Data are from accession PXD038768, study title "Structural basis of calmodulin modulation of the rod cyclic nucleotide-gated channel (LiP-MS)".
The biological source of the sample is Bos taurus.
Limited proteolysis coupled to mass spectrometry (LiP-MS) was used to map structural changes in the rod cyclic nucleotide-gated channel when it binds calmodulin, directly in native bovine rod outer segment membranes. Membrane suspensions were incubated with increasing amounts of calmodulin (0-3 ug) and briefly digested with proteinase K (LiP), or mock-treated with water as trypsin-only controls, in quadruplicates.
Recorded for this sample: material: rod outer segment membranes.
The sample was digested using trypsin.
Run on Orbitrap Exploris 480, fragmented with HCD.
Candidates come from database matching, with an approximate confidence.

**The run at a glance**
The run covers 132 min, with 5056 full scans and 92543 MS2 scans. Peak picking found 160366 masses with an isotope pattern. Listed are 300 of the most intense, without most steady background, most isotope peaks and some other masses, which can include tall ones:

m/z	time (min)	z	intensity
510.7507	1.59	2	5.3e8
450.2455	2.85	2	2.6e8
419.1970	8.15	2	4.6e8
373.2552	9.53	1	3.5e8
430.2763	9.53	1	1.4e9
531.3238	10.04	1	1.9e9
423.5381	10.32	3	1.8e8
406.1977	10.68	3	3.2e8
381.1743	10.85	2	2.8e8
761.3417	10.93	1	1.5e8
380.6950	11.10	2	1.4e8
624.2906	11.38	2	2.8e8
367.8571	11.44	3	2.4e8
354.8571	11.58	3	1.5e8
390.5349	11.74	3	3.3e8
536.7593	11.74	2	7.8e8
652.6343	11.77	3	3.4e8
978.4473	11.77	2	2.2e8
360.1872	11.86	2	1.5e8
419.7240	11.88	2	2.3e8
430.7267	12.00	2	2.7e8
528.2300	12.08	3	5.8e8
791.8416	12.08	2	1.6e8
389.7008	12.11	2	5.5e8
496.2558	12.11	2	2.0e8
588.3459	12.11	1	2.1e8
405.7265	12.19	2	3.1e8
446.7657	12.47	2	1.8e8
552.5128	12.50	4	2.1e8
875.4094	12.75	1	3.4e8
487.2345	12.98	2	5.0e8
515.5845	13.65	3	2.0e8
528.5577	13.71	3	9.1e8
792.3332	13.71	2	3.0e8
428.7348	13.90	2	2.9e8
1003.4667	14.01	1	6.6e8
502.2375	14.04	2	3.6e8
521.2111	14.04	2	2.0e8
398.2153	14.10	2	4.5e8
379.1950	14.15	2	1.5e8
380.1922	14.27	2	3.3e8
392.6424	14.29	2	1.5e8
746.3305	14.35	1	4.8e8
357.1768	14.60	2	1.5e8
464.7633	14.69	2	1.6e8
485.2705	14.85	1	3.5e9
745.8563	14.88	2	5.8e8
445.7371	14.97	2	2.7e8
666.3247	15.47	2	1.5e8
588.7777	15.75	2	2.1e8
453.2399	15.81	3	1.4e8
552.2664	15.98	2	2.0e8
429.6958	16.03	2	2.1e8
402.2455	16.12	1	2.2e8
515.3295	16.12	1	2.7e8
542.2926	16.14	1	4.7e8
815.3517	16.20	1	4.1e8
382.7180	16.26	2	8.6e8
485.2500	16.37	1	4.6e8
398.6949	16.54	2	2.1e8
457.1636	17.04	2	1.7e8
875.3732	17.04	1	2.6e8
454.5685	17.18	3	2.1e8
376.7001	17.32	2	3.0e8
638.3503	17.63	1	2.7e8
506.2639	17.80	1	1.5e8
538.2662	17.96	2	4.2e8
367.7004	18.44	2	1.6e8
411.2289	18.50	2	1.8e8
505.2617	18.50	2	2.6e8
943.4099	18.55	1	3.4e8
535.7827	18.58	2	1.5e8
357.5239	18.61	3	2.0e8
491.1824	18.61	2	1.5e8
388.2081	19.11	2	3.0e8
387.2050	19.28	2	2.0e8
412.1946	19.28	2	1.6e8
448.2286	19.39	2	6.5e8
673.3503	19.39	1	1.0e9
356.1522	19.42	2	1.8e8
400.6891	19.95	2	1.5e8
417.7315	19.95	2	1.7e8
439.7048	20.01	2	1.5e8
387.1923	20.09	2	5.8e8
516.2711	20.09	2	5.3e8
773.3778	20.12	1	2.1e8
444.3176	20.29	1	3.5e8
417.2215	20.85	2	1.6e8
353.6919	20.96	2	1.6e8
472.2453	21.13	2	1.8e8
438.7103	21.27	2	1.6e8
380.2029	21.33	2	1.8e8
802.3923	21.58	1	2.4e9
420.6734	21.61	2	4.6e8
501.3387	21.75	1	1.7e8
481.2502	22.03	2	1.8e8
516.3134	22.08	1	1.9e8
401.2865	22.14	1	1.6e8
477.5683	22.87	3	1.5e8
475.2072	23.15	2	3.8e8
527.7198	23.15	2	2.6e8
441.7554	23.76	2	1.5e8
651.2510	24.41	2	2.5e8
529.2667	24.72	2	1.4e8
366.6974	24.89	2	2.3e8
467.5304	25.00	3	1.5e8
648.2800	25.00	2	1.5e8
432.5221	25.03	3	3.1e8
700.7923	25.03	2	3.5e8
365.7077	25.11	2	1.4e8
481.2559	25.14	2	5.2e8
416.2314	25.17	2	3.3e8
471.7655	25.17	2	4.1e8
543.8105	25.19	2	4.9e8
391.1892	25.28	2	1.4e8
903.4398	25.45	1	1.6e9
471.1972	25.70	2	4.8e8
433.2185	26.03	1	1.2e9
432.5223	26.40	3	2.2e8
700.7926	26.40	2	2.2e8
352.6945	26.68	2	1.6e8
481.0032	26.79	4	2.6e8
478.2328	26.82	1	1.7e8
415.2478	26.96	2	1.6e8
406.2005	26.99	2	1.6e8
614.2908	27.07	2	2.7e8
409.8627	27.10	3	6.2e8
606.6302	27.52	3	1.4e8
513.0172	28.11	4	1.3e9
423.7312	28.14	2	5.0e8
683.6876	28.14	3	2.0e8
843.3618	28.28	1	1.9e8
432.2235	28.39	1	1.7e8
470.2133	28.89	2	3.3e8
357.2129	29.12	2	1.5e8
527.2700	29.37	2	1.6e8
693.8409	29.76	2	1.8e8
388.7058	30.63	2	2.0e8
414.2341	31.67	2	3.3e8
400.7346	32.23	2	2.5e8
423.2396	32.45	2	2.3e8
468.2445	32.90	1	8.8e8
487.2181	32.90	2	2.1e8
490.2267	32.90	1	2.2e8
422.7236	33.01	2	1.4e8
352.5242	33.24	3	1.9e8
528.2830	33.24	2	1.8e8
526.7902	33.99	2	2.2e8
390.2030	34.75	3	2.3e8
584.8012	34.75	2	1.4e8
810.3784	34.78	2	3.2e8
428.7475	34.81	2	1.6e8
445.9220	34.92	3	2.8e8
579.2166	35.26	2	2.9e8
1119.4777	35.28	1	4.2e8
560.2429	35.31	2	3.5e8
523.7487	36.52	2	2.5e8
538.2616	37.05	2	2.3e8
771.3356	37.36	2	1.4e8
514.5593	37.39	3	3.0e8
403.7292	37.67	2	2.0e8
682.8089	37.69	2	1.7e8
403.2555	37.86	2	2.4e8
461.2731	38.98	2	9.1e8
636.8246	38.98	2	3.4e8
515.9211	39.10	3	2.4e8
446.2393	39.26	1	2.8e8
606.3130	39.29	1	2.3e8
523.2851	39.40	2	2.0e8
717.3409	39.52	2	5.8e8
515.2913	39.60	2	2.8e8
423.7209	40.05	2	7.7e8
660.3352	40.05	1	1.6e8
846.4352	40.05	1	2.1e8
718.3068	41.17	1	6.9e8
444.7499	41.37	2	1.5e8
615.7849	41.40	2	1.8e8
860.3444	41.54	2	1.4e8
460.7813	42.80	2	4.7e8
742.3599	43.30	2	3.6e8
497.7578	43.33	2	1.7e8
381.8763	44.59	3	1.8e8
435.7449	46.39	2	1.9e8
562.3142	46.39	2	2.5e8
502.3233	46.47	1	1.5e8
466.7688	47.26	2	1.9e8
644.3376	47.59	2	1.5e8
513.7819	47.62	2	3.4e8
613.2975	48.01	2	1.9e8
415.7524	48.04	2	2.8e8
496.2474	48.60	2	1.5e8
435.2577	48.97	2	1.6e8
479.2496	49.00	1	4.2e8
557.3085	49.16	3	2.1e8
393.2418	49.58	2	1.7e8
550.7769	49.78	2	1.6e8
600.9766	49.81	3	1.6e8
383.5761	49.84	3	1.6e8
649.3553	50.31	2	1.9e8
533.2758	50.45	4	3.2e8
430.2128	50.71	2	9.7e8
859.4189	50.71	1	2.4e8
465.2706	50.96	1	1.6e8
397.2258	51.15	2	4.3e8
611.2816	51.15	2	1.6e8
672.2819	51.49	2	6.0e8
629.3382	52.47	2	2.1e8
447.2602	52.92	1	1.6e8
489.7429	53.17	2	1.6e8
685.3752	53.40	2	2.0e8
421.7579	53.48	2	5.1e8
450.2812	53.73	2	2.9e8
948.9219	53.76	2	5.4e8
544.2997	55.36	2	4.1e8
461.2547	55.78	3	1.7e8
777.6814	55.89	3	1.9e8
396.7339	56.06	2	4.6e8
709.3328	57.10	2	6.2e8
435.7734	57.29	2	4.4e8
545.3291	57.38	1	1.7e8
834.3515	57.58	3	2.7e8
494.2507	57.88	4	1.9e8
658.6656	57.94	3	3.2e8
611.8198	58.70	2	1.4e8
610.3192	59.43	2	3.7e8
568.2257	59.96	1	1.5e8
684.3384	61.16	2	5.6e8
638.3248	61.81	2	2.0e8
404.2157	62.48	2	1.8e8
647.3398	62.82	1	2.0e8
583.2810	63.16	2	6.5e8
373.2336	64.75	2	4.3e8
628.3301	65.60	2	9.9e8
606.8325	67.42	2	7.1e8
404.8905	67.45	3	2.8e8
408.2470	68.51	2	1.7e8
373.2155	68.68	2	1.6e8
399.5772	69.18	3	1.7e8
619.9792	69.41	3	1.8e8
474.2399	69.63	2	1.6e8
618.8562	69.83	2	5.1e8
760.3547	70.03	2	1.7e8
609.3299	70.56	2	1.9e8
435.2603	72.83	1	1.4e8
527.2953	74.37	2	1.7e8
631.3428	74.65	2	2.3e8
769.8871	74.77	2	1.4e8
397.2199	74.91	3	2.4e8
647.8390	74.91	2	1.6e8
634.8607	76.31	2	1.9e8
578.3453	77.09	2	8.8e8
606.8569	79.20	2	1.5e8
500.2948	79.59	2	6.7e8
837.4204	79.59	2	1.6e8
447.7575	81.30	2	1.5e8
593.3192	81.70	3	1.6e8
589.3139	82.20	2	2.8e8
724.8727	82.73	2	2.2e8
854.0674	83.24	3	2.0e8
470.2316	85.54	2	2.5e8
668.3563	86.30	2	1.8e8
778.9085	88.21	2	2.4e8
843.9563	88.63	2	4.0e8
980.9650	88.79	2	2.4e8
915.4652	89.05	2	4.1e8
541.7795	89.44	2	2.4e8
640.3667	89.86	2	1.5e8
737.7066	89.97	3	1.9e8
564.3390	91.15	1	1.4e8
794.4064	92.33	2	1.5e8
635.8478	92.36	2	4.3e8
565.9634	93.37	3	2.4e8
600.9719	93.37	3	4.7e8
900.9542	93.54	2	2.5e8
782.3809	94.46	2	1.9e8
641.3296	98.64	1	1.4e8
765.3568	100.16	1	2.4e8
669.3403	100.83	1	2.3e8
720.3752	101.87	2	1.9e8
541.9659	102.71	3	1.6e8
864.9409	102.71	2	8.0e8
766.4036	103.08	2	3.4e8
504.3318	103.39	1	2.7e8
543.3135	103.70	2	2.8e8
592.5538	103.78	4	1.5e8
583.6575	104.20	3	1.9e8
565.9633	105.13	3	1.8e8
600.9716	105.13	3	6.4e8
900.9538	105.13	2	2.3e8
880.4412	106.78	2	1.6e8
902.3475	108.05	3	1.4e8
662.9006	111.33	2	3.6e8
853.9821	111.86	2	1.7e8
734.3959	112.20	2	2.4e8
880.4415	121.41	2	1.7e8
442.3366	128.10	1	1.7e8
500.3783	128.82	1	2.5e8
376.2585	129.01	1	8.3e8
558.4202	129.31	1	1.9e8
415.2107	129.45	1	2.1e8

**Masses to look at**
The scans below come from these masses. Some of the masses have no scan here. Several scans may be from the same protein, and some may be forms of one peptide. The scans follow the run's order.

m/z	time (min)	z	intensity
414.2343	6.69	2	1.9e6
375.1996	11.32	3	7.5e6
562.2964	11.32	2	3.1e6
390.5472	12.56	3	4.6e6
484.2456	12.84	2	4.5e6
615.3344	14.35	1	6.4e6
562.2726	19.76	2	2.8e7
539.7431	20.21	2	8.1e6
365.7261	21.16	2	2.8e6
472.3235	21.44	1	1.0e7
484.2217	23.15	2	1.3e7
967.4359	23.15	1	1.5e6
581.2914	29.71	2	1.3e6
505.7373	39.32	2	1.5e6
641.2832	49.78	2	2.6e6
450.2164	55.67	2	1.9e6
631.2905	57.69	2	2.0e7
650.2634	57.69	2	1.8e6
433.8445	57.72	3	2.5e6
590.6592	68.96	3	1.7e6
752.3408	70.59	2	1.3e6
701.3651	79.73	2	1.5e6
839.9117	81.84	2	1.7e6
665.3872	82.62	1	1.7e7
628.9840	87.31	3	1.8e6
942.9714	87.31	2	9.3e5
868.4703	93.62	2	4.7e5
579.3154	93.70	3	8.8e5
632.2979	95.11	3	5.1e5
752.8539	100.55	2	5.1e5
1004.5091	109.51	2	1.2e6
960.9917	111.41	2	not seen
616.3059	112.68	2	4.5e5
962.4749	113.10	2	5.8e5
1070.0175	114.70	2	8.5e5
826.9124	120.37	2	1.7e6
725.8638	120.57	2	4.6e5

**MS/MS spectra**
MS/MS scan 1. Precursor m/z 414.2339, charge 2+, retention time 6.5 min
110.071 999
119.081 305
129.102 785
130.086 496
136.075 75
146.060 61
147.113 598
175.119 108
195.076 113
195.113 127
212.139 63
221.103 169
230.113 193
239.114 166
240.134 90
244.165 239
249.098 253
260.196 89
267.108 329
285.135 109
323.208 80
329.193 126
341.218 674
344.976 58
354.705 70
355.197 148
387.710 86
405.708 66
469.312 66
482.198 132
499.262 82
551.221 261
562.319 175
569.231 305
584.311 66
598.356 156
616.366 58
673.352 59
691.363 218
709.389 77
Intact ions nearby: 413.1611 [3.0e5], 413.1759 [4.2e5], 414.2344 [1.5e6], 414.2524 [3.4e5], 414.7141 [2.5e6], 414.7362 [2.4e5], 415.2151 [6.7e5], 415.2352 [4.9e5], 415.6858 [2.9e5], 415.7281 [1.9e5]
Best hit: TQEKPPK - high
Peak identities: 129.102 y1-H2O+ | 130.086 y1-NH3+ | 147.113 y1+ | 230.113 b2+ | 244.165 y2+ | 323.208 y3-H2O+ | 341.218 y3+ | 354.705 y6-H2O++ | 355.197 y6-NH3++ | 469.312 y4+ | 598.356 y5+ | 709.389 y6-NH3+

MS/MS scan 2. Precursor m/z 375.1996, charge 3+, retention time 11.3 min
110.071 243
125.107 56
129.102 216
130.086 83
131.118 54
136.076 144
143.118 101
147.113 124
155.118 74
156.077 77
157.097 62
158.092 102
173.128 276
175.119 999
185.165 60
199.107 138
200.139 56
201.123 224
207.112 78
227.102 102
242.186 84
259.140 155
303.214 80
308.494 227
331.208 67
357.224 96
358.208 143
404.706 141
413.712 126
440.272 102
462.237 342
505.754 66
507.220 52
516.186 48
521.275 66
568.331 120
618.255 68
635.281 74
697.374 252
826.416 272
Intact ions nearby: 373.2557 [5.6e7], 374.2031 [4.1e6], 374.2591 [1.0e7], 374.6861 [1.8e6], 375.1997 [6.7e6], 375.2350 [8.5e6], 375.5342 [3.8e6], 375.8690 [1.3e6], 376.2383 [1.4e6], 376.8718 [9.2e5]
Best hit: LSPEEQHKR - high
Peak identities: 110.071 immonium H | 158.092 y1-NH3+ | 173.128 a2+ | 175.119 y1+ | 199.107 internal-PE-CO | 201.123 b2+ | 227.102 internal-PE | 303.214 y2+ | 308.494 y7+++ | 404.706 y6-H2O++ | 413.712 y6++ | 440.272 y3+ | 462.237 y7++ | 505.754 y8++ | 568.331 y4+ | 697.374 y5+ | 826.416 y6+

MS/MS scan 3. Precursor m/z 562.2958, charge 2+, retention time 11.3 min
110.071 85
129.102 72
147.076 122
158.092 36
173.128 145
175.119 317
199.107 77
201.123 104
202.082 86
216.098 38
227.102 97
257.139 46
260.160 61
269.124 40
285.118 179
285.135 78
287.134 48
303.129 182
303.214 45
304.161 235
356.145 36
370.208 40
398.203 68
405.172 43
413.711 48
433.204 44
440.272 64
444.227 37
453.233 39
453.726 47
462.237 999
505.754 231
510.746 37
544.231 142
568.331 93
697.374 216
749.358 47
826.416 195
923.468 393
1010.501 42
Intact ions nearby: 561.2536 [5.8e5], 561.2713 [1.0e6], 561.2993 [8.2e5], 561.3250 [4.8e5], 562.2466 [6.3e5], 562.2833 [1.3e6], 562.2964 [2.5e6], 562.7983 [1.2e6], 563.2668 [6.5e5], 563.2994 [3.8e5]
The same neutral mass as scan 2, in a different charge state and at about the same time. Shared peaks include scan 2's y2+, y3+, y4+, y5+, y6+, y6++, y7++ and y8++.
Best hit: LSPEEQHKR - high
Peak identities: 110.071 immonium H | 158.092 y1-NH3+ | 173.128 a2+ | 175.119 y1+ | 199.107 internal-PE-CO | 201.123 b2+ | 227.102 internal-PE | 303.214 y2+ | 356.145 internal-PEE | 413.711 y6++ | 440.272 y3+ | 453.233 y7-H2O++ | 453.726 y7-NH3++ | 462.237 y7++ | 505.754 y8++ | 568.331 y4+ | 697.374 y5+ | 749.358 internal-PEEQHK | 826.416 y6+ | 923.468 y7+ | 1010.501 y8+

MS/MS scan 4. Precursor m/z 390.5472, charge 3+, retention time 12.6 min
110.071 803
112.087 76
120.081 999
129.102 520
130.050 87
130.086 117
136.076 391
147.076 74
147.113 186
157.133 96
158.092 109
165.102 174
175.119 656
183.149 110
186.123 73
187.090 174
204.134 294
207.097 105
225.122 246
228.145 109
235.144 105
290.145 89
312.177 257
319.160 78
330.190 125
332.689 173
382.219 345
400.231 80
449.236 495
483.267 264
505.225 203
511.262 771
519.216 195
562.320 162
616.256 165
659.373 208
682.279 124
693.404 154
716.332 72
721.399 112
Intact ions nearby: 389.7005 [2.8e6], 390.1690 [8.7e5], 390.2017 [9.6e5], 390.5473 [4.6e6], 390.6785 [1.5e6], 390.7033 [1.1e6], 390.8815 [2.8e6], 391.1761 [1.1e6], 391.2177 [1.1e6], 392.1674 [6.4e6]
Best hit: RAPGEPLHHR - high
Peak identities: 110.071 immonium H | 112.087 immonium R-NH3 | 158.092 y1-NH3+ | 175.119 y1+ | 225.122 y3++ | 228.145 b2+ | 312.177 y2+ | 330.190 y5++ | 382.219 b4+ | 449.236 y3+ | 483.267 a5+ | 511.262 b5+ | 562.320 y4+ | 659.373 y5+ | 693.404 a7+ | 721.399 b7+

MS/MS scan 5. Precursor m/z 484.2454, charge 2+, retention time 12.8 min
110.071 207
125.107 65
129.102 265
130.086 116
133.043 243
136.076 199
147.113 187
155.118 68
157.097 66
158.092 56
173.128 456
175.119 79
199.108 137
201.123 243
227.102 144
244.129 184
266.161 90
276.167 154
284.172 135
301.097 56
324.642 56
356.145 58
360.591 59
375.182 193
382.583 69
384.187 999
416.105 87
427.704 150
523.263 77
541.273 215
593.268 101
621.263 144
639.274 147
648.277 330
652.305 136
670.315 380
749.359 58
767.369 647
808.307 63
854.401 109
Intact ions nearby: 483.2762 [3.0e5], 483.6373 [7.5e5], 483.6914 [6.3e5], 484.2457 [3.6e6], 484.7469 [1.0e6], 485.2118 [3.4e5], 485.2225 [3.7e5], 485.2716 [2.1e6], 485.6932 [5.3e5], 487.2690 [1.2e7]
Relative to scan 2, the neutral mass is about 156.10 Da lighter. Recurring here: that scan's b2+. Moved by the same mass, divided by the ion's charge: scan 2's y2+ to 147.113 (y1+ here), y3+ to 284.172 (y2+ here), y5+ to 541.273 (y4+ here), y6+ to 670.315 (y5+ here), y7++ to 384.187 (y6++ here).
Best hit: LSPEEQHK - high
Peak identities: 110.071 immonium H | 129.102 y1-H2O+ | 130.086 y1-NH3+ | 147.113 y1+ | 173.128 a2+ | 199.108 internal-PE-CO | 201.123 b2+ | 227.102 internal-PE | 266.161 y2-H2O+ | 284.172 y2+ | 356.145 internal-PEE | 375.182 y6-H2O++ | 384.187 y6++ | 427.704 y7++ | 523.263 y4-H2O+ | 541.273 y4+ | 621.263 internal-PEEQH | 652.305 y5-H2O+ | 670.315 y5+ | 749.359 y6-H2O+ | 767.369 y6+ | 854.401 y7+

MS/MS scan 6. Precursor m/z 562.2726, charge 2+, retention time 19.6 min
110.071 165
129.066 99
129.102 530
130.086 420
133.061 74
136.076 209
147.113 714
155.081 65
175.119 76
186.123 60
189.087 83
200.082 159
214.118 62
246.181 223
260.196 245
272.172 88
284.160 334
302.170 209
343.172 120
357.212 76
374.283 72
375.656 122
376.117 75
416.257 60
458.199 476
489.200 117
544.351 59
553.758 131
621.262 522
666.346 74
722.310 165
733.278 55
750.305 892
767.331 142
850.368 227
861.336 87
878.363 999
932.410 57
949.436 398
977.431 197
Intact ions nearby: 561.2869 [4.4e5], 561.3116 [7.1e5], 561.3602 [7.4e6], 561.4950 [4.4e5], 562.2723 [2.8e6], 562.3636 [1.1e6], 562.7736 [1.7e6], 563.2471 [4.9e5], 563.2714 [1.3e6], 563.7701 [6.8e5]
Best hit: RADDYEQVK - high
Peak identities: 129.102 y1-H2O+ | 130.086 y1-NH3+ | 136.076 immonium Y | 147.113 y1+ | 246.181 y2+ | 343.172 b3+ | 357.212 y3-NH3+ | 375.656 b6++ | 458.199 b4+ | 553.758 parent-NH3++ | 621.262 b5+ | 666.346 y5+ | 722.310 a6+ | 733.278 b6-NH3+ | 750.305 b6+ | 850.368 a7+ | 861.336 b7-NH3+ | 878.363 b7+ | 949.436 a8+ | 977.431 b8+

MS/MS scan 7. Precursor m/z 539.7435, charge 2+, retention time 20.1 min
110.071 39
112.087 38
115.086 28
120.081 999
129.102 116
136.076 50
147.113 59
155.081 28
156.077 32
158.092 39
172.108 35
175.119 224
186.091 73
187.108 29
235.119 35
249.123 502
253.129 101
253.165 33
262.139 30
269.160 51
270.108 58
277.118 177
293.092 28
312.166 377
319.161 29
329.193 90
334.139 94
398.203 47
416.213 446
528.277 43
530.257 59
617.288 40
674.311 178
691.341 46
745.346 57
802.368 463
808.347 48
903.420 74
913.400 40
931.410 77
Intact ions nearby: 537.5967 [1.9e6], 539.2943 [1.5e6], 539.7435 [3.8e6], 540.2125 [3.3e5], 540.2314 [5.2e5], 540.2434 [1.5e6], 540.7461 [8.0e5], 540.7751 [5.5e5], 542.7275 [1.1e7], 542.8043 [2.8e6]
Best hit: FEGAGSNPGDK - high
Peak identities: 120.081 immonium F | 129.102 y1-H2O+ | 147.113 y1+ | 155.081 internal-PG | 249.123 a2+ | 262.139 y2+ | 270.108 internal-PGD | 277.118 b2+ | 319.161 y3+ | 334.139 b3+ | 398.203 y4-H2O+ | 416.213 y4+ | 530.257 y5+ | 617.288 y6+ | 674.311 y7+ | 745.346 y8+ | 802.368 y9+ | 913.400 y10-H2O+ | 931.410 y10+

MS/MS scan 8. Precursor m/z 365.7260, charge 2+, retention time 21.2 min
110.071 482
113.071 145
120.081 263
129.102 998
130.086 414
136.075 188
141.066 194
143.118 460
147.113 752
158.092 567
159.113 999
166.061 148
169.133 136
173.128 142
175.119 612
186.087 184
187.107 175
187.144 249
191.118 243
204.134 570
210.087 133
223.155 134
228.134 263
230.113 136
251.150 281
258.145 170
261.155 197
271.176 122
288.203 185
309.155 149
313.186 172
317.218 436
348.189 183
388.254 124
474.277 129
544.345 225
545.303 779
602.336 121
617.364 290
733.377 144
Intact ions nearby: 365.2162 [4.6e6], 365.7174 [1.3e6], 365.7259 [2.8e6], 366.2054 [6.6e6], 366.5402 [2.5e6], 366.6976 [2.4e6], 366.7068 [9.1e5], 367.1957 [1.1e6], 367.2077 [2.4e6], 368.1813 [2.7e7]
Best hit: ITAGALGK - high
Peak identities: 129.102 y1-H2O+ | 130.086 y1-NH3+ | 147.113 y1+ | 187.107 y2-NH3+ | 187.144 a2+ | 204.134 y2+ | 230.113 internal-TAG | 313.186 internal-AGAL | 317.218 y3+ | 388.254 y4+ | 617.364 y7+

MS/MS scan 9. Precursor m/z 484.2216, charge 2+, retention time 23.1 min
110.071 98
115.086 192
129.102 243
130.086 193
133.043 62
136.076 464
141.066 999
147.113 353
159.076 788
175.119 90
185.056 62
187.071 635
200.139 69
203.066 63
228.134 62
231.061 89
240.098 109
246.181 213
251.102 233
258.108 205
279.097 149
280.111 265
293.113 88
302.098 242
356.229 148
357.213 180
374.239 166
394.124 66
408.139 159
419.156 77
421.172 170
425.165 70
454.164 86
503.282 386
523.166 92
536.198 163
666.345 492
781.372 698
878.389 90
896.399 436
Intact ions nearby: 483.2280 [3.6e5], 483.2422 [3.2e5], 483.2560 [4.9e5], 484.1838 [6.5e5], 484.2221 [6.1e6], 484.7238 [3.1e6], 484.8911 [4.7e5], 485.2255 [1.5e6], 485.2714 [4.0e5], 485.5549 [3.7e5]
Against scan 6, this peptide measures about 156.10 Da lighter. The peaks in common include scan 6's y1+, y2+ and y5+. Moved by the same mass: that scan's b3+ to 187.071 (b2+ here), b4+ to 302.098 (b3+ here).
Best hit: ADDYEQVK - high
Peak identities: 129.102 y1-H2O+ | 130.086 y1-NH3+ | 136.076 immonium Y | 147.113 y1+ | 159.076 a2+ | 187.071 b2+ | 200.139 internal-QV-CO | 203.066 internal-DD-CO | 228.134 internal-QV | 231.061 internal-DD | 240.098 internal-EQ-H2O | 246.181 y2+ | 251.102 internal-DY-CO | 258.108 internal-EQ | 279.097 internal-DY | 293.113 internal-YE | 302.098 b3+ | 356.229 y3-H2O+ | 357.213 y3-NH3+ | 374.239 y3+ | 394.124 internal-DDY | 408.139 internal-DYE | 421.172 internal-YEQ | 503.282 y4+ | 523.166 internal-DDYE | 536.198 internal-DYEQ | 666.345 y5+ | 781.372 y6+ | 878.389 y7-H2O+ | 896.399 y7+

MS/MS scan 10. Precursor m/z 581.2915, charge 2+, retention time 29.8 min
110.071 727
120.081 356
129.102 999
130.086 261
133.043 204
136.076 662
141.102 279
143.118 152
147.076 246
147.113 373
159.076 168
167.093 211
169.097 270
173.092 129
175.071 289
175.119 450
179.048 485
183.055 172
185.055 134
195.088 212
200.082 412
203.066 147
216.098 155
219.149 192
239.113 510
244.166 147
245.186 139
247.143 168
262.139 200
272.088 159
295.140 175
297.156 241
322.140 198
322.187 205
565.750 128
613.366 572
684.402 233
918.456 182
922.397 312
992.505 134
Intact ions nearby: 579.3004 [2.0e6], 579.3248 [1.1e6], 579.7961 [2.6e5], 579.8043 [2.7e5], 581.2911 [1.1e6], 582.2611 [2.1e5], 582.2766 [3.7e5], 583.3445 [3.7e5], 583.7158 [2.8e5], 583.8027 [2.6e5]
Best hit: DSSSTAPAQLGK - fairly high
Peak identities: 129.102 y1-H2O+ | 130.086 y1-NH3+ | 147.113 y1+ | 175.071 a2+ | 185.055 b2-H2O+ | 203.066 b2+ | 272.088 b3-H2O+ | 613.366 y6+ | 684.402 y7+

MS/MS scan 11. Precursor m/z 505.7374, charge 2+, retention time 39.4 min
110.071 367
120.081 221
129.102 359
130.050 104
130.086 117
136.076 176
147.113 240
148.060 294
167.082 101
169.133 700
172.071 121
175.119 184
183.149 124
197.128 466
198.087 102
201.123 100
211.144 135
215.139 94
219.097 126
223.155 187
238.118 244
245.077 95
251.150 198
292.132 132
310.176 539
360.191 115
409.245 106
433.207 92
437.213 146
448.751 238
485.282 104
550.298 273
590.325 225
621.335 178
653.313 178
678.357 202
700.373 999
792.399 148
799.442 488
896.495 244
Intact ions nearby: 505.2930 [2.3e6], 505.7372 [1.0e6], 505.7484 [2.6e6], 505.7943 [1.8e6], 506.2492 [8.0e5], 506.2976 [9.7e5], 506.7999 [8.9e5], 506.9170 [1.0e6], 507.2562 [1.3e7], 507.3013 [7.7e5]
Best hit: EEVDEYVK - low
Peak identities: 129.102 y1-H2O+ | 130.086 y1-NH3+ | 136.076 immonium Y | 147.113 y1+ | 409.245 y3+ | 653.313 y5+

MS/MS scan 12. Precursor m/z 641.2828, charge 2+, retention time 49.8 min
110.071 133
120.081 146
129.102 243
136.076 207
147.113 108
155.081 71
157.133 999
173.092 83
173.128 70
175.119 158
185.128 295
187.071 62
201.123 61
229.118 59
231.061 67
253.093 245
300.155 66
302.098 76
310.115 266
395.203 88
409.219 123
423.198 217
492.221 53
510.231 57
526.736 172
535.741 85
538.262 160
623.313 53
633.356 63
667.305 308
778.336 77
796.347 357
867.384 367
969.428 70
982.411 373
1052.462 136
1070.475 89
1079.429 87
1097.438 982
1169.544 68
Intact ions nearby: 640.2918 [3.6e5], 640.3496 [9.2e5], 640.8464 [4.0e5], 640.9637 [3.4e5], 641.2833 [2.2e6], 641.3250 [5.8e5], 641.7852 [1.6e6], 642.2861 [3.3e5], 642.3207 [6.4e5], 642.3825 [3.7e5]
Best hit: ALDDAEEESFR - high
Peak identities: 120.081 immonium F | 157.133 a2+ | 175.119 y1+ | 185.128 b2+ | 187.071 internal-DA | 201.123 internal-LD-CO | 229.118 internal-LD | 231.061 internal-DD | 300.155 b3+ | 302.098 internal-DDA | 409.219 y3+ | 538.262 y4+ | 667.305 y5+ | 778.336 y6-H2O+ | 796.347 y6+ | 867.384 y7+ | 982.411 y8+ | 1079.429 y9-H2O+ | 1097.438 y9+

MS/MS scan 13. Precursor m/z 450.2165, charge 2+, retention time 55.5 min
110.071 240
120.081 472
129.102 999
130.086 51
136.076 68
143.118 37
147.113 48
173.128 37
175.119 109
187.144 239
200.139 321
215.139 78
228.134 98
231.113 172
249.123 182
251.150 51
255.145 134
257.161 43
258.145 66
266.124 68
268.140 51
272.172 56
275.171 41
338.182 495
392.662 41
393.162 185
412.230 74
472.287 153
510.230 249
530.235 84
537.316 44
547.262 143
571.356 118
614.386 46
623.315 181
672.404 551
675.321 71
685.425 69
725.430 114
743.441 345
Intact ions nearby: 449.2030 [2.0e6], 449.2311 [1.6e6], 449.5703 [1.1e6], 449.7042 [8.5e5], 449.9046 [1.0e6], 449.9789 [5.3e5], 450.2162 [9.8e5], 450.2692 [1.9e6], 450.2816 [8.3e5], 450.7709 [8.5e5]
Best hit: EFLGDYR - fairly high
Peak identities: 120.081 immonium F | 136.076 immonium Y | 175.119 y1+ | 249.123 a2+ | 338.182 y2+ | 510.230 y4+ | 623.315 y5+

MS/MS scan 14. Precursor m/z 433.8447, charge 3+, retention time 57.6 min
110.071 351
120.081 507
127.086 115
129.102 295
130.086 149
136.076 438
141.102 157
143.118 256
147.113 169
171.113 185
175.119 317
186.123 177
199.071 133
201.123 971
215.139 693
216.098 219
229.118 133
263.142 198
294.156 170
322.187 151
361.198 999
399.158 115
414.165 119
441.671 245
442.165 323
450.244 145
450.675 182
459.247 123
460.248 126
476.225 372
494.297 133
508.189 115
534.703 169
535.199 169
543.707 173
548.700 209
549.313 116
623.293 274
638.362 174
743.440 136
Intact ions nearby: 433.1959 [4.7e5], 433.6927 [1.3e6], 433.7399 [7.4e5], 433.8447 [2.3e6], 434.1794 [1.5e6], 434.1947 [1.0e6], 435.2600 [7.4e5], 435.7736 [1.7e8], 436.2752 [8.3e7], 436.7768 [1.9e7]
Best hit: NVADYYPEYK + a calcium ion in place of two protons (+37.947 Da) (site open) - low
Peak identities: 129.102 y1-H2O+ | 130.086 y1-NH3+ | 136.076 immonium Y | 147.113 y1+ | 186.123 a2+ | 441.671 y6-H2O++ | 442.165 y6-NH3++ | 450.675 y6++ | 508.189 y7++ | 534.703 y8-H2O++ | 535.199 y8-NH3++ | 543.707 y8++

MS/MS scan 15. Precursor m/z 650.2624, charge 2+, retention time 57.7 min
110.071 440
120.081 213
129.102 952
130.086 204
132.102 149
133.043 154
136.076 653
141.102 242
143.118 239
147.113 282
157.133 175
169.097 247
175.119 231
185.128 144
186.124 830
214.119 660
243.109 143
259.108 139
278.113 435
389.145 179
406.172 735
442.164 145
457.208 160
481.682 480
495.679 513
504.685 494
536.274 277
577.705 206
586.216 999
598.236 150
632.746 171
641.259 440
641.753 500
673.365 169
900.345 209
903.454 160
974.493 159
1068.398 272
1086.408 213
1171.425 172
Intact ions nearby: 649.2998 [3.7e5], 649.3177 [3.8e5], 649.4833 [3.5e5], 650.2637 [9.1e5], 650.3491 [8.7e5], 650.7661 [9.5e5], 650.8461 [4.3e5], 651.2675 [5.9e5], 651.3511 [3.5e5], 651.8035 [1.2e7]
Best hit: NVADYYPEYK with a calcium ion in place of two protons (+37.947 Da); the site is not settled - low
Peak identities: 129.102 y1-H2O+ | 130.086 y1-NH3+ | 136.076 immonium Y | 147.113 y1+ | 186.124 a2+ | 214.119 b2+ | 536.274 y4+ | 641.259 parent-H2O++ | 641.753 parent-NH3++ | 1068.398 y8-H2O+ | 1086.408 y8+

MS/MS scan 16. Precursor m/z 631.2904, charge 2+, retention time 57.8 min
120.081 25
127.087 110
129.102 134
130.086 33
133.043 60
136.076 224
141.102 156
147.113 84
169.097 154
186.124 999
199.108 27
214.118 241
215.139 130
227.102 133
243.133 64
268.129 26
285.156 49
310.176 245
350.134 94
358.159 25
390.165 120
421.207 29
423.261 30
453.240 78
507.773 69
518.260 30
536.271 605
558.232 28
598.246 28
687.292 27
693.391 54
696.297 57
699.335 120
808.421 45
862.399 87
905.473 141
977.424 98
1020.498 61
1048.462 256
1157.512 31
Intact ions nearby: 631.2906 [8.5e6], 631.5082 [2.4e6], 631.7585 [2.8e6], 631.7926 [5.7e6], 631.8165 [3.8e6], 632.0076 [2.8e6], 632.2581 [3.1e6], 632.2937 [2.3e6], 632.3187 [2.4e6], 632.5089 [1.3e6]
Best hit: NVADYYPEYK - high
Peak identities: 129.102 y1-H2O+ | 130.086 y1-NH3+ | 136.076 immonium Y | 147.113 y1+ | 186.124 a2+ | 199.108 internal-PE-CO | 214.118 b2+ | 227.102 internal-PE | 268.129 b3-NH3+ | 285.156 b3+ | 310.176 y2+ | 350.134 internal-ADY | 390.165 internal-YPE | 421.207 y3-H2O+ | 518.260 y4-H2O+ | 536.271 y4+ | 699.335 y5+ | 862.399 y6+ | 977.424 y7+ | 1048.462 y8+
Probably co-isolated: LEDPDGNVLYK/2 at m/z 631.82, with 243.133 b2+ | 358.159 b3+ | 423.261 y3+ | 693.391 y6+ | 808.421 y7+ | 905.473 y8+ | 1020.498 y9+

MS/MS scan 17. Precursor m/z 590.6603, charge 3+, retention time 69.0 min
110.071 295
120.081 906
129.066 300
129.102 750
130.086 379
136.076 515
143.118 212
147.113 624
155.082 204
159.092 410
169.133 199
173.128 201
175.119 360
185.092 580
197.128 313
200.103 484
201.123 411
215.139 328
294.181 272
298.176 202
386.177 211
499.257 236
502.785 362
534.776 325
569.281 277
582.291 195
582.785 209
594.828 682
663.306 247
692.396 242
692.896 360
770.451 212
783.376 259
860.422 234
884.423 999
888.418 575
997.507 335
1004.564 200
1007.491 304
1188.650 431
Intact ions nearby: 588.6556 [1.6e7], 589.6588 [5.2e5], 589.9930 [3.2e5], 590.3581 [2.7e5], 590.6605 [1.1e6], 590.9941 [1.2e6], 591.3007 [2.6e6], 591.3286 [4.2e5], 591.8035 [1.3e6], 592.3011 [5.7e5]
Best hit: GAAVSPVPSPHGSPQLLR - fairly high
Peak identities: 110.071 immonium H | 129.066 b2+ | 175.119 y1+ | 200.103 b3+ | 294.181 internal-PVP | 502.785 y9++ | 594.828 y11++ | 770.451 y7+ | 1004.564 y9+ | 1188.650 y11+

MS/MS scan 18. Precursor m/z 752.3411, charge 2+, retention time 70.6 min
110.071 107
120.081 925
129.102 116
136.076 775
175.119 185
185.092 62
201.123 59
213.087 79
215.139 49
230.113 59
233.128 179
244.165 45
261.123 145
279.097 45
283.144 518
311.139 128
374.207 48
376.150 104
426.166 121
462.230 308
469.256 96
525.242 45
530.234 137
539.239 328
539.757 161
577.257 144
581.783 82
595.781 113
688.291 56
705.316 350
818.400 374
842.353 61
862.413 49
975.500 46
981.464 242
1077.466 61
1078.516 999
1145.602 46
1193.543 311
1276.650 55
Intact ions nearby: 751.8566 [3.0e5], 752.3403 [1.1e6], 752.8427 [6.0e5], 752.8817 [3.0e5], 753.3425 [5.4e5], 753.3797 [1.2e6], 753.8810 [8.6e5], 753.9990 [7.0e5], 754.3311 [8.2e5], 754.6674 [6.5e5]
Best hit: FYDPYLQDGTER - high
Peak identities: 120.081 immonium F | 136.076 immonium Y | 175.119 y1+ | 185.092 internal-DP-CO | 213.087 internal-DP | 233.128 internal-PY-CO | 261.123 internal-PY | 279.097 internal-YD | 283.144 a2+ | 311.139 b2+ | 374.207 internal-PYL | 376.150 internal-YDP | 426.166 b3+ | 462.230 y4+ | 539.757 y9++ | 577.257 y5+ | 688.291 y6-NH3+ | 705.316 y6+ | 818.400 y7+ | 981.464 y8+ | 1078.516 y9+ | 1193.543 y10+

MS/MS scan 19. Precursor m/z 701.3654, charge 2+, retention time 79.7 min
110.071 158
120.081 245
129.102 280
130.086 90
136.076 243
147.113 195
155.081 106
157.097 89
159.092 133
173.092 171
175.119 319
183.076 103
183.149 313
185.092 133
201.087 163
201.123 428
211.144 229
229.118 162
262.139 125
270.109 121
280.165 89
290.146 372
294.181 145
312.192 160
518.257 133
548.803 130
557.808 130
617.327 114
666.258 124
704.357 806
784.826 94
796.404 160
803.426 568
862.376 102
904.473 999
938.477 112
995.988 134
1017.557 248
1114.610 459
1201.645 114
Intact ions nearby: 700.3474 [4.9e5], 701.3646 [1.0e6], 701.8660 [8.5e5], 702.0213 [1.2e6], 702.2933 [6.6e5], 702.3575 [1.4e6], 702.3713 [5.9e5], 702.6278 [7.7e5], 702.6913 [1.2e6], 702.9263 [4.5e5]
Best hit: EASPLTVSVIDDR - high
Peak identities: 157.097 internal-SP-CO | 173.092 a2+ | 175.119 y1+ | 183.076 b2-H2O+ | 183.149 internal-PL-CO | 185.092 internal-SP | 201.087 b2+ | 201.123 internal-TV | 211.144 internal-PL | 229.118 internal-ID | 270.109 b3-H2O+ | 290.146 y2+ | 294.181 internal-PLT-H2O | 312.192 internal-PLT | 518.257 y4+ | 548.803 y10-H2O++ | 557.808 y10++ | 617.327 y5+ | 704.357 y6+ | 803.426 y7+ | 904.473 y8+ | 1017.557 y9+ | 1114.610 y10+ | 1201.645 y11+

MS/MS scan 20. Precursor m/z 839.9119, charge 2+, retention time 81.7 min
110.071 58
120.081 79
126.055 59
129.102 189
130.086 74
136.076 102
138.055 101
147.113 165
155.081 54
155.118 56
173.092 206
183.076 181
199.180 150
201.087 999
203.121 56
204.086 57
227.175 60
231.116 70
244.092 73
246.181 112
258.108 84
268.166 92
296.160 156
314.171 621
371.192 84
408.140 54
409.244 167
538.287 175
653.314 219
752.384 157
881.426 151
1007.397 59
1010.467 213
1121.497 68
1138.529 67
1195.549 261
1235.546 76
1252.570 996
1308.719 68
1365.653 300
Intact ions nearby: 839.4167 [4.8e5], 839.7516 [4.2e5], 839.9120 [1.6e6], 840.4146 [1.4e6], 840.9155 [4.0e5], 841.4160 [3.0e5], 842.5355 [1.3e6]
Best hit: EALLGGQEEVDEYVK - high
Peak identities: 129.102 y1-H2O+ | 130.086 y1-NH3+ | 136.076 immonium Y | 147.113 y1+ | 173.092 a2+ | 183.076 b2-H2O+ | 199.180 internal-LL-CO | 201.087 b2+ | 227.175 internal-LL | 246.181 y2+ | 258.108 internal-QE | 296.160 b3-H2O+ | 314.171 b3+ | 408.140 internal-DEY | 409.244 y3+ | 538.287 y4+ | 653.314 y5+ | 752.384 y6+ | 881.426 y7+ | 1010.467 y8+ | 1121.497 y9-NH3+ | 1138.529 y9+ | 1195.549 y10+ | 1235.546 y11-NH3+ | 1252.570 y11+ | 1365.653 y12+

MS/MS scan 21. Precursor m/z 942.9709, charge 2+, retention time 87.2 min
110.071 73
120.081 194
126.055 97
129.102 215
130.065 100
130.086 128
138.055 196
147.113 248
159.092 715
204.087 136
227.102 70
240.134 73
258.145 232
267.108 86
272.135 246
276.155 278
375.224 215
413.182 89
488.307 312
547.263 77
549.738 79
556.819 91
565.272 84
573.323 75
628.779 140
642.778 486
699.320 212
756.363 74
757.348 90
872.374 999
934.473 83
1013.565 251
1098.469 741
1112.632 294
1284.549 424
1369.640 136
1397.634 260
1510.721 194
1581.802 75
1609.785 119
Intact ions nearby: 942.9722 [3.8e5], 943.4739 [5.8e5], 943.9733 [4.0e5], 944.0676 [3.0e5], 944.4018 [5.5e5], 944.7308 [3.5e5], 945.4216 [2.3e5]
Best hit: RDPTASEDPEWILVEK - high
Peak identities: 129.102 y1-H2O+ | 130.086 y1-NH3+ | 147.113 y1+ | 159.092 immonium W | 227.102 internal-PE | 258.145 y2-H2O+ | 272.135 b2+ | 276.155 y2+ | 375.224 y3+ | 413.182 internal-PEW | 488.307 y4+ | 549.738 b10++ | 642.778 b11++ | 699.320 b12++ | 757.348 b7+ | 872.374 b8+ | 1013.565 y8+ | 1098.469 b10+ | 1284.549 b11+ | 1369.640 a12+ | 1397.634 b12+ | 1510.721 b13+ | 1609.785 b14+

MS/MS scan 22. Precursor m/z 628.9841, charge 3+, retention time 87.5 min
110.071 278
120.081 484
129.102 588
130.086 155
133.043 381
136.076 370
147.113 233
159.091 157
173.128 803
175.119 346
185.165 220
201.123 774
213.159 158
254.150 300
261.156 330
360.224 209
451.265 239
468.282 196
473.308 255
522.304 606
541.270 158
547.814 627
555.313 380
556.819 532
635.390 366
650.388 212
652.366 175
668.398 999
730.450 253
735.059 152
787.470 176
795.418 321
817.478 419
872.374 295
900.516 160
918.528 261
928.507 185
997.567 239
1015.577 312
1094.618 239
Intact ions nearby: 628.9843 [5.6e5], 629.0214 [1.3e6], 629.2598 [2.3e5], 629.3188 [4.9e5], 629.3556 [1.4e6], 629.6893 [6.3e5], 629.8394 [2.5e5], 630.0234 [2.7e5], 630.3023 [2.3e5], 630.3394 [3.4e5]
Best hit: RDPTASEDPEWILVEK - fairly high
Peak identities: 129.102 y1-H2O+ | 130.086 y1-NH3+ | 147.113 y1+ | 159.091 immonium W | 541.270 b5+ | 787.470 y6+ | 872.374 b8+

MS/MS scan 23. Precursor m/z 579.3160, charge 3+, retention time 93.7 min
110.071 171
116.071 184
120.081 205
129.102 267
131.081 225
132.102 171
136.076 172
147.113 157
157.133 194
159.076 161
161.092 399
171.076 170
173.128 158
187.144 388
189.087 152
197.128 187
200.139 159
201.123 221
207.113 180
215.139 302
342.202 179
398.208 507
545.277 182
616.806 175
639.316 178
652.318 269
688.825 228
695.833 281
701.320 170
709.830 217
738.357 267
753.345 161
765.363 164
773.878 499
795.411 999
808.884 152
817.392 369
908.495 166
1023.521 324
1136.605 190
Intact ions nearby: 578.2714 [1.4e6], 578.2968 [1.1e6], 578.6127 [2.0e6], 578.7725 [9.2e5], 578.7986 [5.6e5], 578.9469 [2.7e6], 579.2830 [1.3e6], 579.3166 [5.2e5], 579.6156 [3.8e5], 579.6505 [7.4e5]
Best hit: GTNLTLIDLPGHESLR - fairly high
Peak identities: 110.071 immonium H | 131.081 a2+ | 159.076 b2+ | 342.202 internal-LID | 398.208 y7++ | 795.411 y7+ | 908.495 y8+ | 1023.521 y9+ | 1136.605 y10+

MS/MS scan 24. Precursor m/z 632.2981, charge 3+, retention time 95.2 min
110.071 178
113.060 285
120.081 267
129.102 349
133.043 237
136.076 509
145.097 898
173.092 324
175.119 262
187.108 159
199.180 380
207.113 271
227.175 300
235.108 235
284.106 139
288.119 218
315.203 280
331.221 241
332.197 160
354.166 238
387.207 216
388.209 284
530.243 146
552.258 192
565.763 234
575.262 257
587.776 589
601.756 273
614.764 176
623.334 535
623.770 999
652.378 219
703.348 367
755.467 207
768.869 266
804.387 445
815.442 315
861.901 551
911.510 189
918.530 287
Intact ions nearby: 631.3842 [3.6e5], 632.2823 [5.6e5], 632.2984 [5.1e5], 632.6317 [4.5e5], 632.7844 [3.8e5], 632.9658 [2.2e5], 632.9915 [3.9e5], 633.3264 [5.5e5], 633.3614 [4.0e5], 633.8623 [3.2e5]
Best hit: TADAMC[Carbamidomethyl]PILEFEADRR - fairly high
Peak identities: 120.081 immonium F | 133.043 immonium C(cam) | 145.097 a2+ | 173.092 b2+ | 175.119 y1+ | 288.119 b3+ | 331.221 y2+ | 623.334 y10++ | 703.348 y11++ | 768.869 y12++ | 804.387 y13++ | 861.901 y14++

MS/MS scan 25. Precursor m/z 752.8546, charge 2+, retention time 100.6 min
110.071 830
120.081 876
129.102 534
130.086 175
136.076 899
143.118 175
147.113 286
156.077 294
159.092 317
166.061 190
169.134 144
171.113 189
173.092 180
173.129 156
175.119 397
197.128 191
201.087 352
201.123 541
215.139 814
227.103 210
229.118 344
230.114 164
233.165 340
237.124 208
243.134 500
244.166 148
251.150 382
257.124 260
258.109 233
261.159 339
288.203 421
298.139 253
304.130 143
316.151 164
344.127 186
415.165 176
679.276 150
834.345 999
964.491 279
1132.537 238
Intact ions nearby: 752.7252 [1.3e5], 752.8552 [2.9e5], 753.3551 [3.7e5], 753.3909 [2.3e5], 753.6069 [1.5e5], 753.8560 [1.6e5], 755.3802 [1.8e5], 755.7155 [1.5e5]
Best hit: ELLDSLPMDAYTH - low
Peak identities: 110.071 immonium H | 136.076 immonium Y | 156.077 y1+ | 215.139 a2+ | 243.134 b2+ | 257.124 y2+ | 298.139 internal-LDS-H2O | 316.151 internal-LDS | 344.127 internal-PMD | 415.165 internal-PMDA | 679.276 internal-PMDAYT | 834.345 y7+

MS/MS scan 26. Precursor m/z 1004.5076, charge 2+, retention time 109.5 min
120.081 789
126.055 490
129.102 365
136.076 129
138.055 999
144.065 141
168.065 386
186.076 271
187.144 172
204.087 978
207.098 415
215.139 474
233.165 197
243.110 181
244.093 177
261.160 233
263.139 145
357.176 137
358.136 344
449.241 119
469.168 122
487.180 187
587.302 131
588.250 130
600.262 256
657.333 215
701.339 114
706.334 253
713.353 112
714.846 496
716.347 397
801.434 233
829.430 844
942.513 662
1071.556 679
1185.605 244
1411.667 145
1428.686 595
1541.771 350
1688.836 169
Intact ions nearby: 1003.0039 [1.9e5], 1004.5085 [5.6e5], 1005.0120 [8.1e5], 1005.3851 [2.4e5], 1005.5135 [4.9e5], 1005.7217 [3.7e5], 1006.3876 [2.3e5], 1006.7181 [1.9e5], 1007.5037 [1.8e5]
Best hit: KLSEEEILENQDLFLTS - high
Peak identities: 120.081 immonium F | 187.144 internal-LT-CO | 207.098 y2+ | 215.139 internal-LT | 233.165 internal-LF-CO | 243.110 internal-NQ | 244.093 internal-EN | 261.160 internal-LF | 357.176 internal-LEN | 358.136 internal-NQD | 449.241 y4-H2O+ | 487.180 internal-ENQD | 587.302 b5+ | 657.333 b11++ | 706.334 b12-NH3++ | 714.846 b12++ | 716.347 b6+ | 801.434 a7+ | 829.430 b7+ | 942.513 b8+ | 1071.556 b9+ | 1185.605 b10+ | 1411.667 b12-NH3+ | 1428.686 b12+ | 1541.771 b13+ | 1688.836 b14+

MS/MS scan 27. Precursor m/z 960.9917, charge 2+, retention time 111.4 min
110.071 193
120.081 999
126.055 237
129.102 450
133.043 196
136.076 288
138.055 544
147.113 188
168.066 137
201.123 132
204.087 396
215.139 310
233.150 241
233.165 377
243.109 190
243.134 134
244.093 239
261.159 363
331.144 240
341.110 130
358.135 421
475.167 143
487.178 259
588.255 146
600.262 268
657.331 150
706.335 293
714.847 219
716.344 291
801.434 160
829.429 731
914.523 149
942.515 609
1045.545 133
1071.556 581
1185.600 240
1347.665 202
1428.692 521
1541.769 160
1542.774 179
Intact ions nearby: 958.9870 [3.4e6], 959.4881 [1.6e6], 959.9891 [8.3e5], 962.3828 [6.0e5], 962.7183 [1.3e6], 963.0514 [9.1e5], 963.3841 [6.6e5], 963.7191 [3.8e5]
Compared with scan 26, the neutral mass is about 87.03 Da lighter. Recurring here: scan 26's b7+, b8+, b9+, b10+, b11++, b12+, b12++ and b13+.
Best hit: KLSEEEILENQDLFLT - high
Peak identities: 120.081 immonium F | 201.123 internal-LS | 215.139 y2-H2O+ | 233.150 y2+ | 233.165 internal-LF-CO | 243.109 internal-NQ | 243.134 internal-EI | 244.093 internal-EN | 261.159 internal-LF | 358.135 internal-NQD | 475.167 internal-SEEE | 487.178 internal-ENQD | 657.331 b11++ | 706.335 b12-NH3++ | 714.847 b12++ | 716.344 b6+ | 801.434 a7+ | 829.429 b7+ | 914.523 a8+ | 942.515 b8+ | 1071.556 b9+ | 1185.600 b10+ | 1428.692 b12+ | 1541.769 b13+ | 1542.774 b13+ isotope

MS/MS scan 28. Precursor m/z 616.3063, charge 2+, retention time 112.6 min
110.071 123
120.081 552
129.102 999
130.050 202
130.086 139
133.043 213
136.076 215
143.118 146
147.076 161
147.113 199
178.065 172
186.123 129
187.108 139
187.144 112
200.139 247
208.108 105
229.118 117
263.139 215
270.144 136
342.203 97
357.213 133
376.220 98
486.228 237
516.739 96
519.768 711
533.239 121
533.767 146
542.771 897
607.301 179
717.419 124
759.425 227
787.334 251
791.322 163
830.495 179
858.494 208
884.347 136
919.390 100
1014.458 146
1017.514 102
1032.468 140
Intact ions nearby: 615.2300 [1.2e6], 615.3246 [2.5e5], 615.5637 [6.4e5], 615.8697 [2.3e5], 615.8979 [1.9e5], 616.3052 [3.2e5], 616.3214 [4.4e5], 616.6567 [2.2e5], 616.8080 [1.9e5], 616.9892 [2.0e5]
Best hit: AKIDNYIPIF plus a calcium ion in place of two protons (+37.947 Da), site not determined - very low
Peak identities: 120.081 immonium F | 136.076 immonium Y | 200.139 b2+ | 376.220 y3+ | 533.767 b9++ | 607.301 parent-H2O++ | 919.390 y7+ | 1014.458 y8-H2O+ | 1032.468 y8+

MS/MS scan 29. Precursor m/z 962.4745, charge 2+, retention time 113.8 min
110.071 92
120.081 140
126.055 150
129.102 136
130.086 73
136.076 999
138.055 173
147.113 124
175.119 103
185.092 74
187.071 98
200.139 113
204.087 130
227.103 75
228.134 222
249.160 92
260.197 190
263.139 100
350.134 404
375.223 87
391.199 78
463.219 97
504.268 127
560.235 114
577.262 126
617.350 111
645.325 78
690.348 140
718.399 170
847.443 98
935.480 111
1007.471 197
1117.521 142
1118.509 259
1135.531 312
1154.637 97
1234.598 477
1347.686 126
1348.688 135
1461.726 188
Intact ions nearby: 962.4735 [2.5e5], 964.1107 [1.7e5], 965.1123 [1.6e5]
Best hit: ADYLNLVQC[Carbamidomethyl]ETLEDLK - high
Peak identities: 129.102 y1-H2O+ | 130.086 y1-NH3+ | 136.076 immonium Y | 147.113 y1+ | 187.071 b2+ | 200.139 internal-LN-CO | 228.134 internal-LN | 260.197 y2+ | 350.134 b3+ | 375.223 y3+ | 391.199 internal-YLN | 463.219 b4+ | 504.268 y4+ | 560.235 b5-NH3+ | 577.262 b5+ | 617.350 y5+ | 690.348 b6+ | 718.399 y6+ | 847.443 y7+ | 1007.471 y8+ | 1117.521 y9-H2O+ | 1118.509 y9-NH3+ | 1135.531 y9+ | 1234.598 y10+ | 1347.686 y11+ | 1348.688 y11+ isotope | 1461.726 y12+

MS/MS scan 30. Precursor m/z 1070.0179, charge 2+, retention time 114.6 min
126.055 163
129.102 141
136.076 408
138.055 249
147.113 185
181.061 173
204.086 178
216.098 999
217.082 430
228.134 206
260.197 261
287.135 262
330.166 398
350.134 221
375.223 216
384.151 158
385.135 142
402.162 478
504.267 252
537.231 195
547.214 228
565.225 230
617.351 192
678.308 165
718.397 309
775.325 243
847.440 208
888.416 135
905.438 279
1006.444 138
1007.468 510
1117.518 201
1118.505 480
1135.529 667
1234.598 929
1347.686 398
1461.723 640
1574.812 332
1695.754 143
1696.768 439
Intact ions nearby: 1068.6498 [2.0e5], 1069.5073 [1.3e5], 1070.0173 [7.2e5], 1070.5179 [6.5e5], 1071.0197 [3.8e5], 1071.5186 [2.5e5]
Against scan 29, the neutral mass is about 215.09 Da heavier. Shared peaks include scan 29's y5+, y6+, y7+, y8+, y9+, y10+, y11+ and y12+. Moved by the same mass: scan 29's b2+ to 402.162 (b4+ here), b3+ to 565.225 (b5+ here), b4+ to 678.308 (b6+ here), b6+ to 905.438 (b8+ here).
Best hit: SQADYLNLVQC[Carbamidomethyl]ETLEDLK - high
Peak identities: 129.102 y1-H2O+ | 136.076 immonium Y | 147.113 y1+ | 216.098 b2+ | 228.134 internal-LN | 260.197 y2+ | 287.135 b3+ | 350.134 internal-ADY | 375.223 y3+ | 384.151 b4-H2O+ | 385.135 b4-NH3+ | 402.162 b4+ | 504.267 y4+ | 537.231 a5+ | 547.214 b5-H2O+ | 565.225 b5+ | 617.351 y5+ | 678.308 b6+ | 718.397 y6+ | 775.325 b7-NH3+ | 847.440 y7+ | 888.416 b8-NH3+ | 905.438 b8+ | 1007.468 y8+ | 1117.518 y9-H2O+ | 1118.505 y9-NH3+ | 1135.529 y9+ | 1234.598 y10+ | 1347.686 y11+ | 1461.723 y12+ | 1574.812 y13+

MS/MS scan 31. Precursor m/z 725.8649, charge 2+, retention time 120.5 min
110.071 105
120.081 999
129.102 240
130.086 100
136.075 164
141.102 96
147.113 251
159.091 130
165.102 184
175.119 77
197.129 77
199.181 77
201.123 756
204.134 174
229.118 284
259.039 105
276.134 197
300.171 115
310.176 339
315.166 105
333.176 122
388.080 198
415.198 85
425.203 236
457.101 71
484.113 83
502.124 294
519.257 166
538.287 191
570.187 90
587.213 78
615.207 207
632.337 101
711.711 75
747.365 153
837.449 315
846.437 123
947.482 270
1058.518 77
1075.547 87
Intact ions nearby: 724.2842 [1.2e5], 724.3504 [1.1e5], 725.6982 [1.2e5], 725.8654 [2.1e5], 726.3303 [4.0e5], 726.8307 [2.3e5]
Best hit: DIFQTVDLWEGK - high
Peak identities: 120.081 immonium F | 129.102 y1-H2O+ | 130.086 y1-NH3+ | 147.113 y1+ | 159.091 immonium W | 201.123 a2+ | 204.134 y2+ | 229.118 b2+ | 276.134 internal-FQ | 300.171 internal-LW | 315.166 y3-H2O+ | 333.176 y3+ | 415.198 internal-DLW | 519.257 y4+ | 632.337 y5+ | 747.365 y6+ | 846.437 y7+ | 947.482 y8+ | 1058.518 y9-NH3+ | 1075.547 y9+

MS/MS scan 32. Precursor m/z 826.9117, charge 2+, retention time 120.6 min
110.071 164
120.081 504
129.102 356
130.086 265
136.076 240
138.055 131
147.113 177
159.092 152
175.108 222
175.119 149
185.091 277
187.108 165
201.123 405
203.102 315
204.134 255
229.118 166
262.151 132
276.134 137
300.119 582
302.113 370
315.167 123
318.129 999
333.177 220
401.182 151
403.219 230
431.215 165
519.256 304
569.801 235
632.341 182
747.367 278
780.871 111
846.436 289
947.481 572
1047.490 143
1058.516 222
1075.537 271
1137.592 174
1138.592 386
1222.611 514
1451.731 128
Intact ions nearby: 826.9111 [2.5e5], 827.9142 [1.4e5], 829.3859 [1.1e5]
Compared with scan 31, the neutral mass is about 202.09 Da heavier. The peaks in common include scan 31's y2+, y3+, y4+, y5+, y6+, y7+, y8+ and y9+. Moved by the same mass: that scan's b2+ to 431.215 (b4+ here).
Best hit: TTDIFQTVDLWEGK - high
Peak identities: 120.081 immonium F | 129.102 y1-H2O+ | 130.086 y1-NH3+ | 147.113 y1+ | 159.092 immonium W | 175.108 a2+ | 185.091 b2-H2O+ | 187.108 y2-NH3+ | 201.123 internal-TV | 203.102 b2+ | 204.134 y2+ | 229.118 internal-DI | 276.134 internal-FQ | 300.119 b3-H2O+ | 315.167 y3-H2O+ | 318.129 b3+ | 333.177 y3+ | 403.219 a4+ | 431.215 b4+ | 519.256 y4+ | 632.341 y5+ | 747.367 y6+ | 846.436 y7+ | 947.481 y8+ | 1058.516 y9-NH3+ | 1075.537 y9+ | 1222.611 y10+

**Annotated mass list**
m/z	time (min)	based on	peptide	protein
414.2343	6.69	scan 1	TQEKPPK	CHMP3
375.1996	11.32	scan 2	LSPEEQHKR	RCN2
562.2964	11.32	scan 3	LSPEEQHKR	RCN2
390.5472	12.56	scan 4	RAPGEPLHHR	CTBP2 (or a close relative)
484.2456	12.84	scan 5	LSPEEQHK	RCN2
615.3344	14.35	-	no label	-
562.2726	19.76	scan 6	RADDYEQVK	ATP6V0D1
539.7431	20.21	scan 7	FEGAGSNPGDK	ATP6V0D1
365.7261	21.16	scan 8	ITAGALGK	CHMP3
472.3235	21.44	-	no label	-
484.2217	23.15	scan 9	ADDYEQVK	ATP6V0D1
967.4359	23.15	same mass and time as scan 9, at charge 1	ADDYEQVK	ATP6V0D1
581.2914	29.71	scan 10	DSSSTAPAQLGK	Signal recognition particle receptor subunit beta (A0AAA9TYX6)
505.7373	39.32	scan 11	EEVDEYVK (uncertain)	RCN2, if the peptide is right
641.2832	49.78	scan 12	ALDDAEEESFR	RCN2
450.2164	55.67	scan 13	EFLGDYR	RCN2
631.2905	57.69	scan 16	NVADYYPEYK	ATP6V0D1
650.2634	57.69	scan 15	NVADYYPEYK and a calcium ion in place of two protons (+37.947 Da), position not fixed by the fragments (only a guess)	ATP6V0D1, if the peptide is right
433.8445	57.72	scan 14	NVADYYPEYK, carrying a calcium ion in place of two protons (+37.947 Da) at an undetermined site (only a guess)	ATP6V0D1, if the peptide is right
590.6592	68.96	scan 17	GAAVSPVPSPHGSPQLLR	CTBP2 (or a close relative)
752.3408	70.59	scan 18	FYDPYLQDGTER	CTBP2 (or a close relative)
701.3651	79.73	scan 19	EASPLTVSVIDDR	ATP6V0D1
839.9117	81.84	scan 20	EALLGGQEEVDEYVK	RCN2
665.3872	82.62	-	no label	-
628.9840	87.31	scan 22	RDPTASEDPEWILVEK	RCN2
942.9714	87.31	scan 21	RDPTASEDPEWILVEK	RCN2
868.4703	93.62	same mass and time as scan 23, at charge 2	GTNLTLIDLPGHESLR	Signal recognition particle receptor subunit beta (A0AAA9TYX6)
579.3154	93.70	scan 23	GTNLTLIDLPGHESLR	Signal recognition particle receptor subunit beta (A0AAA9TYX6)
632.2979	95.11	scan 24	TADAMC[Carbamidomethyl]PILEFEADRR	ATP6V0D1
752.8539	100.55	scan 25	ELLDSLPMDAYTH (only a guess)	GDAP1, if the peptide is right
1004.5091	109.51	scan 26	KLSEEEILENQDLFLTS	RCN2
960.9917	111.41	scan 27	KLSEEEILENQDLFLT	RCN2
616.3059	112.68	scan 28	AKIDNYIPIF and a calcium ion in place of two protons (+37.947 Da), position not fixed by the fragments (only a guess)	ATP6V0D1, if the peptide is right
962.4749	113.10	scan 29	ADYLNLVQC[Carbamidomethyl]ETLEDLK	ATP6V0D1
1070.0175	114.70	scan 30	SQADYLNLVQC[Carbamidomethyl]ETLEDLK	ATP6V0D1
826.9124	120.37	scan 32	TTDIFQTVDLWEGK	TAGLN3 (or a close relative)
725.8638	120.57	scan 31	DIFQTVDLWEGK	TAGLN3 (or a close relative)

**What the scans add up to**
- Scans 1 and 8: 2 peptides of Charged multivesicular body protein 3 (CHMP3, Q58CS7). These scans cover residues 7-13 and 172-179 of its 222 residues.
- Scans 2, 3, 5, 12, 13, 20, 21, 22, 26 and 27: 8 peptides of Reticulocalbin-2 (RCN2, Q0VCQ9). These scans cover residues 42-65, 138-148, 210-232 and 282-298 of its 317 residues. Scan 11 may belong here too.
- Scans 4, 17 and 18: 3 peptides of Isoform 2 of C-terminal-binding protein 2 (CTBP2, Q0VCQ1-2). These scans cover residues 113-122, 493-510 and 745-756 of its 982 residues. Each could also come from a close relative.
- Scans 6, 7, 9, 16, 19, 24, 29 and 30: 8 peptides of V-type proton ATPase subunit d 1 (ATP6V0D1, P61420). These scans cover residues 29-46, 61-73, 204-219, 257-275 and 278-288 of its 351 residues. Scans 14, 15 and 28 may belong here too.
- Scans 10 and 23: 2 peptides of Signal recognition particle receptor subunit beta (A0AAA9TYX6). These scans cover residues 177-192 and 283-294 of its 338 residues.
- Scans 31 and 32: 2 peptides of Transgelin-3 (TAGLN3, Q3ZBY2). These scans cover residues 107-120 of its 199 residues. Each could also come from a close relative.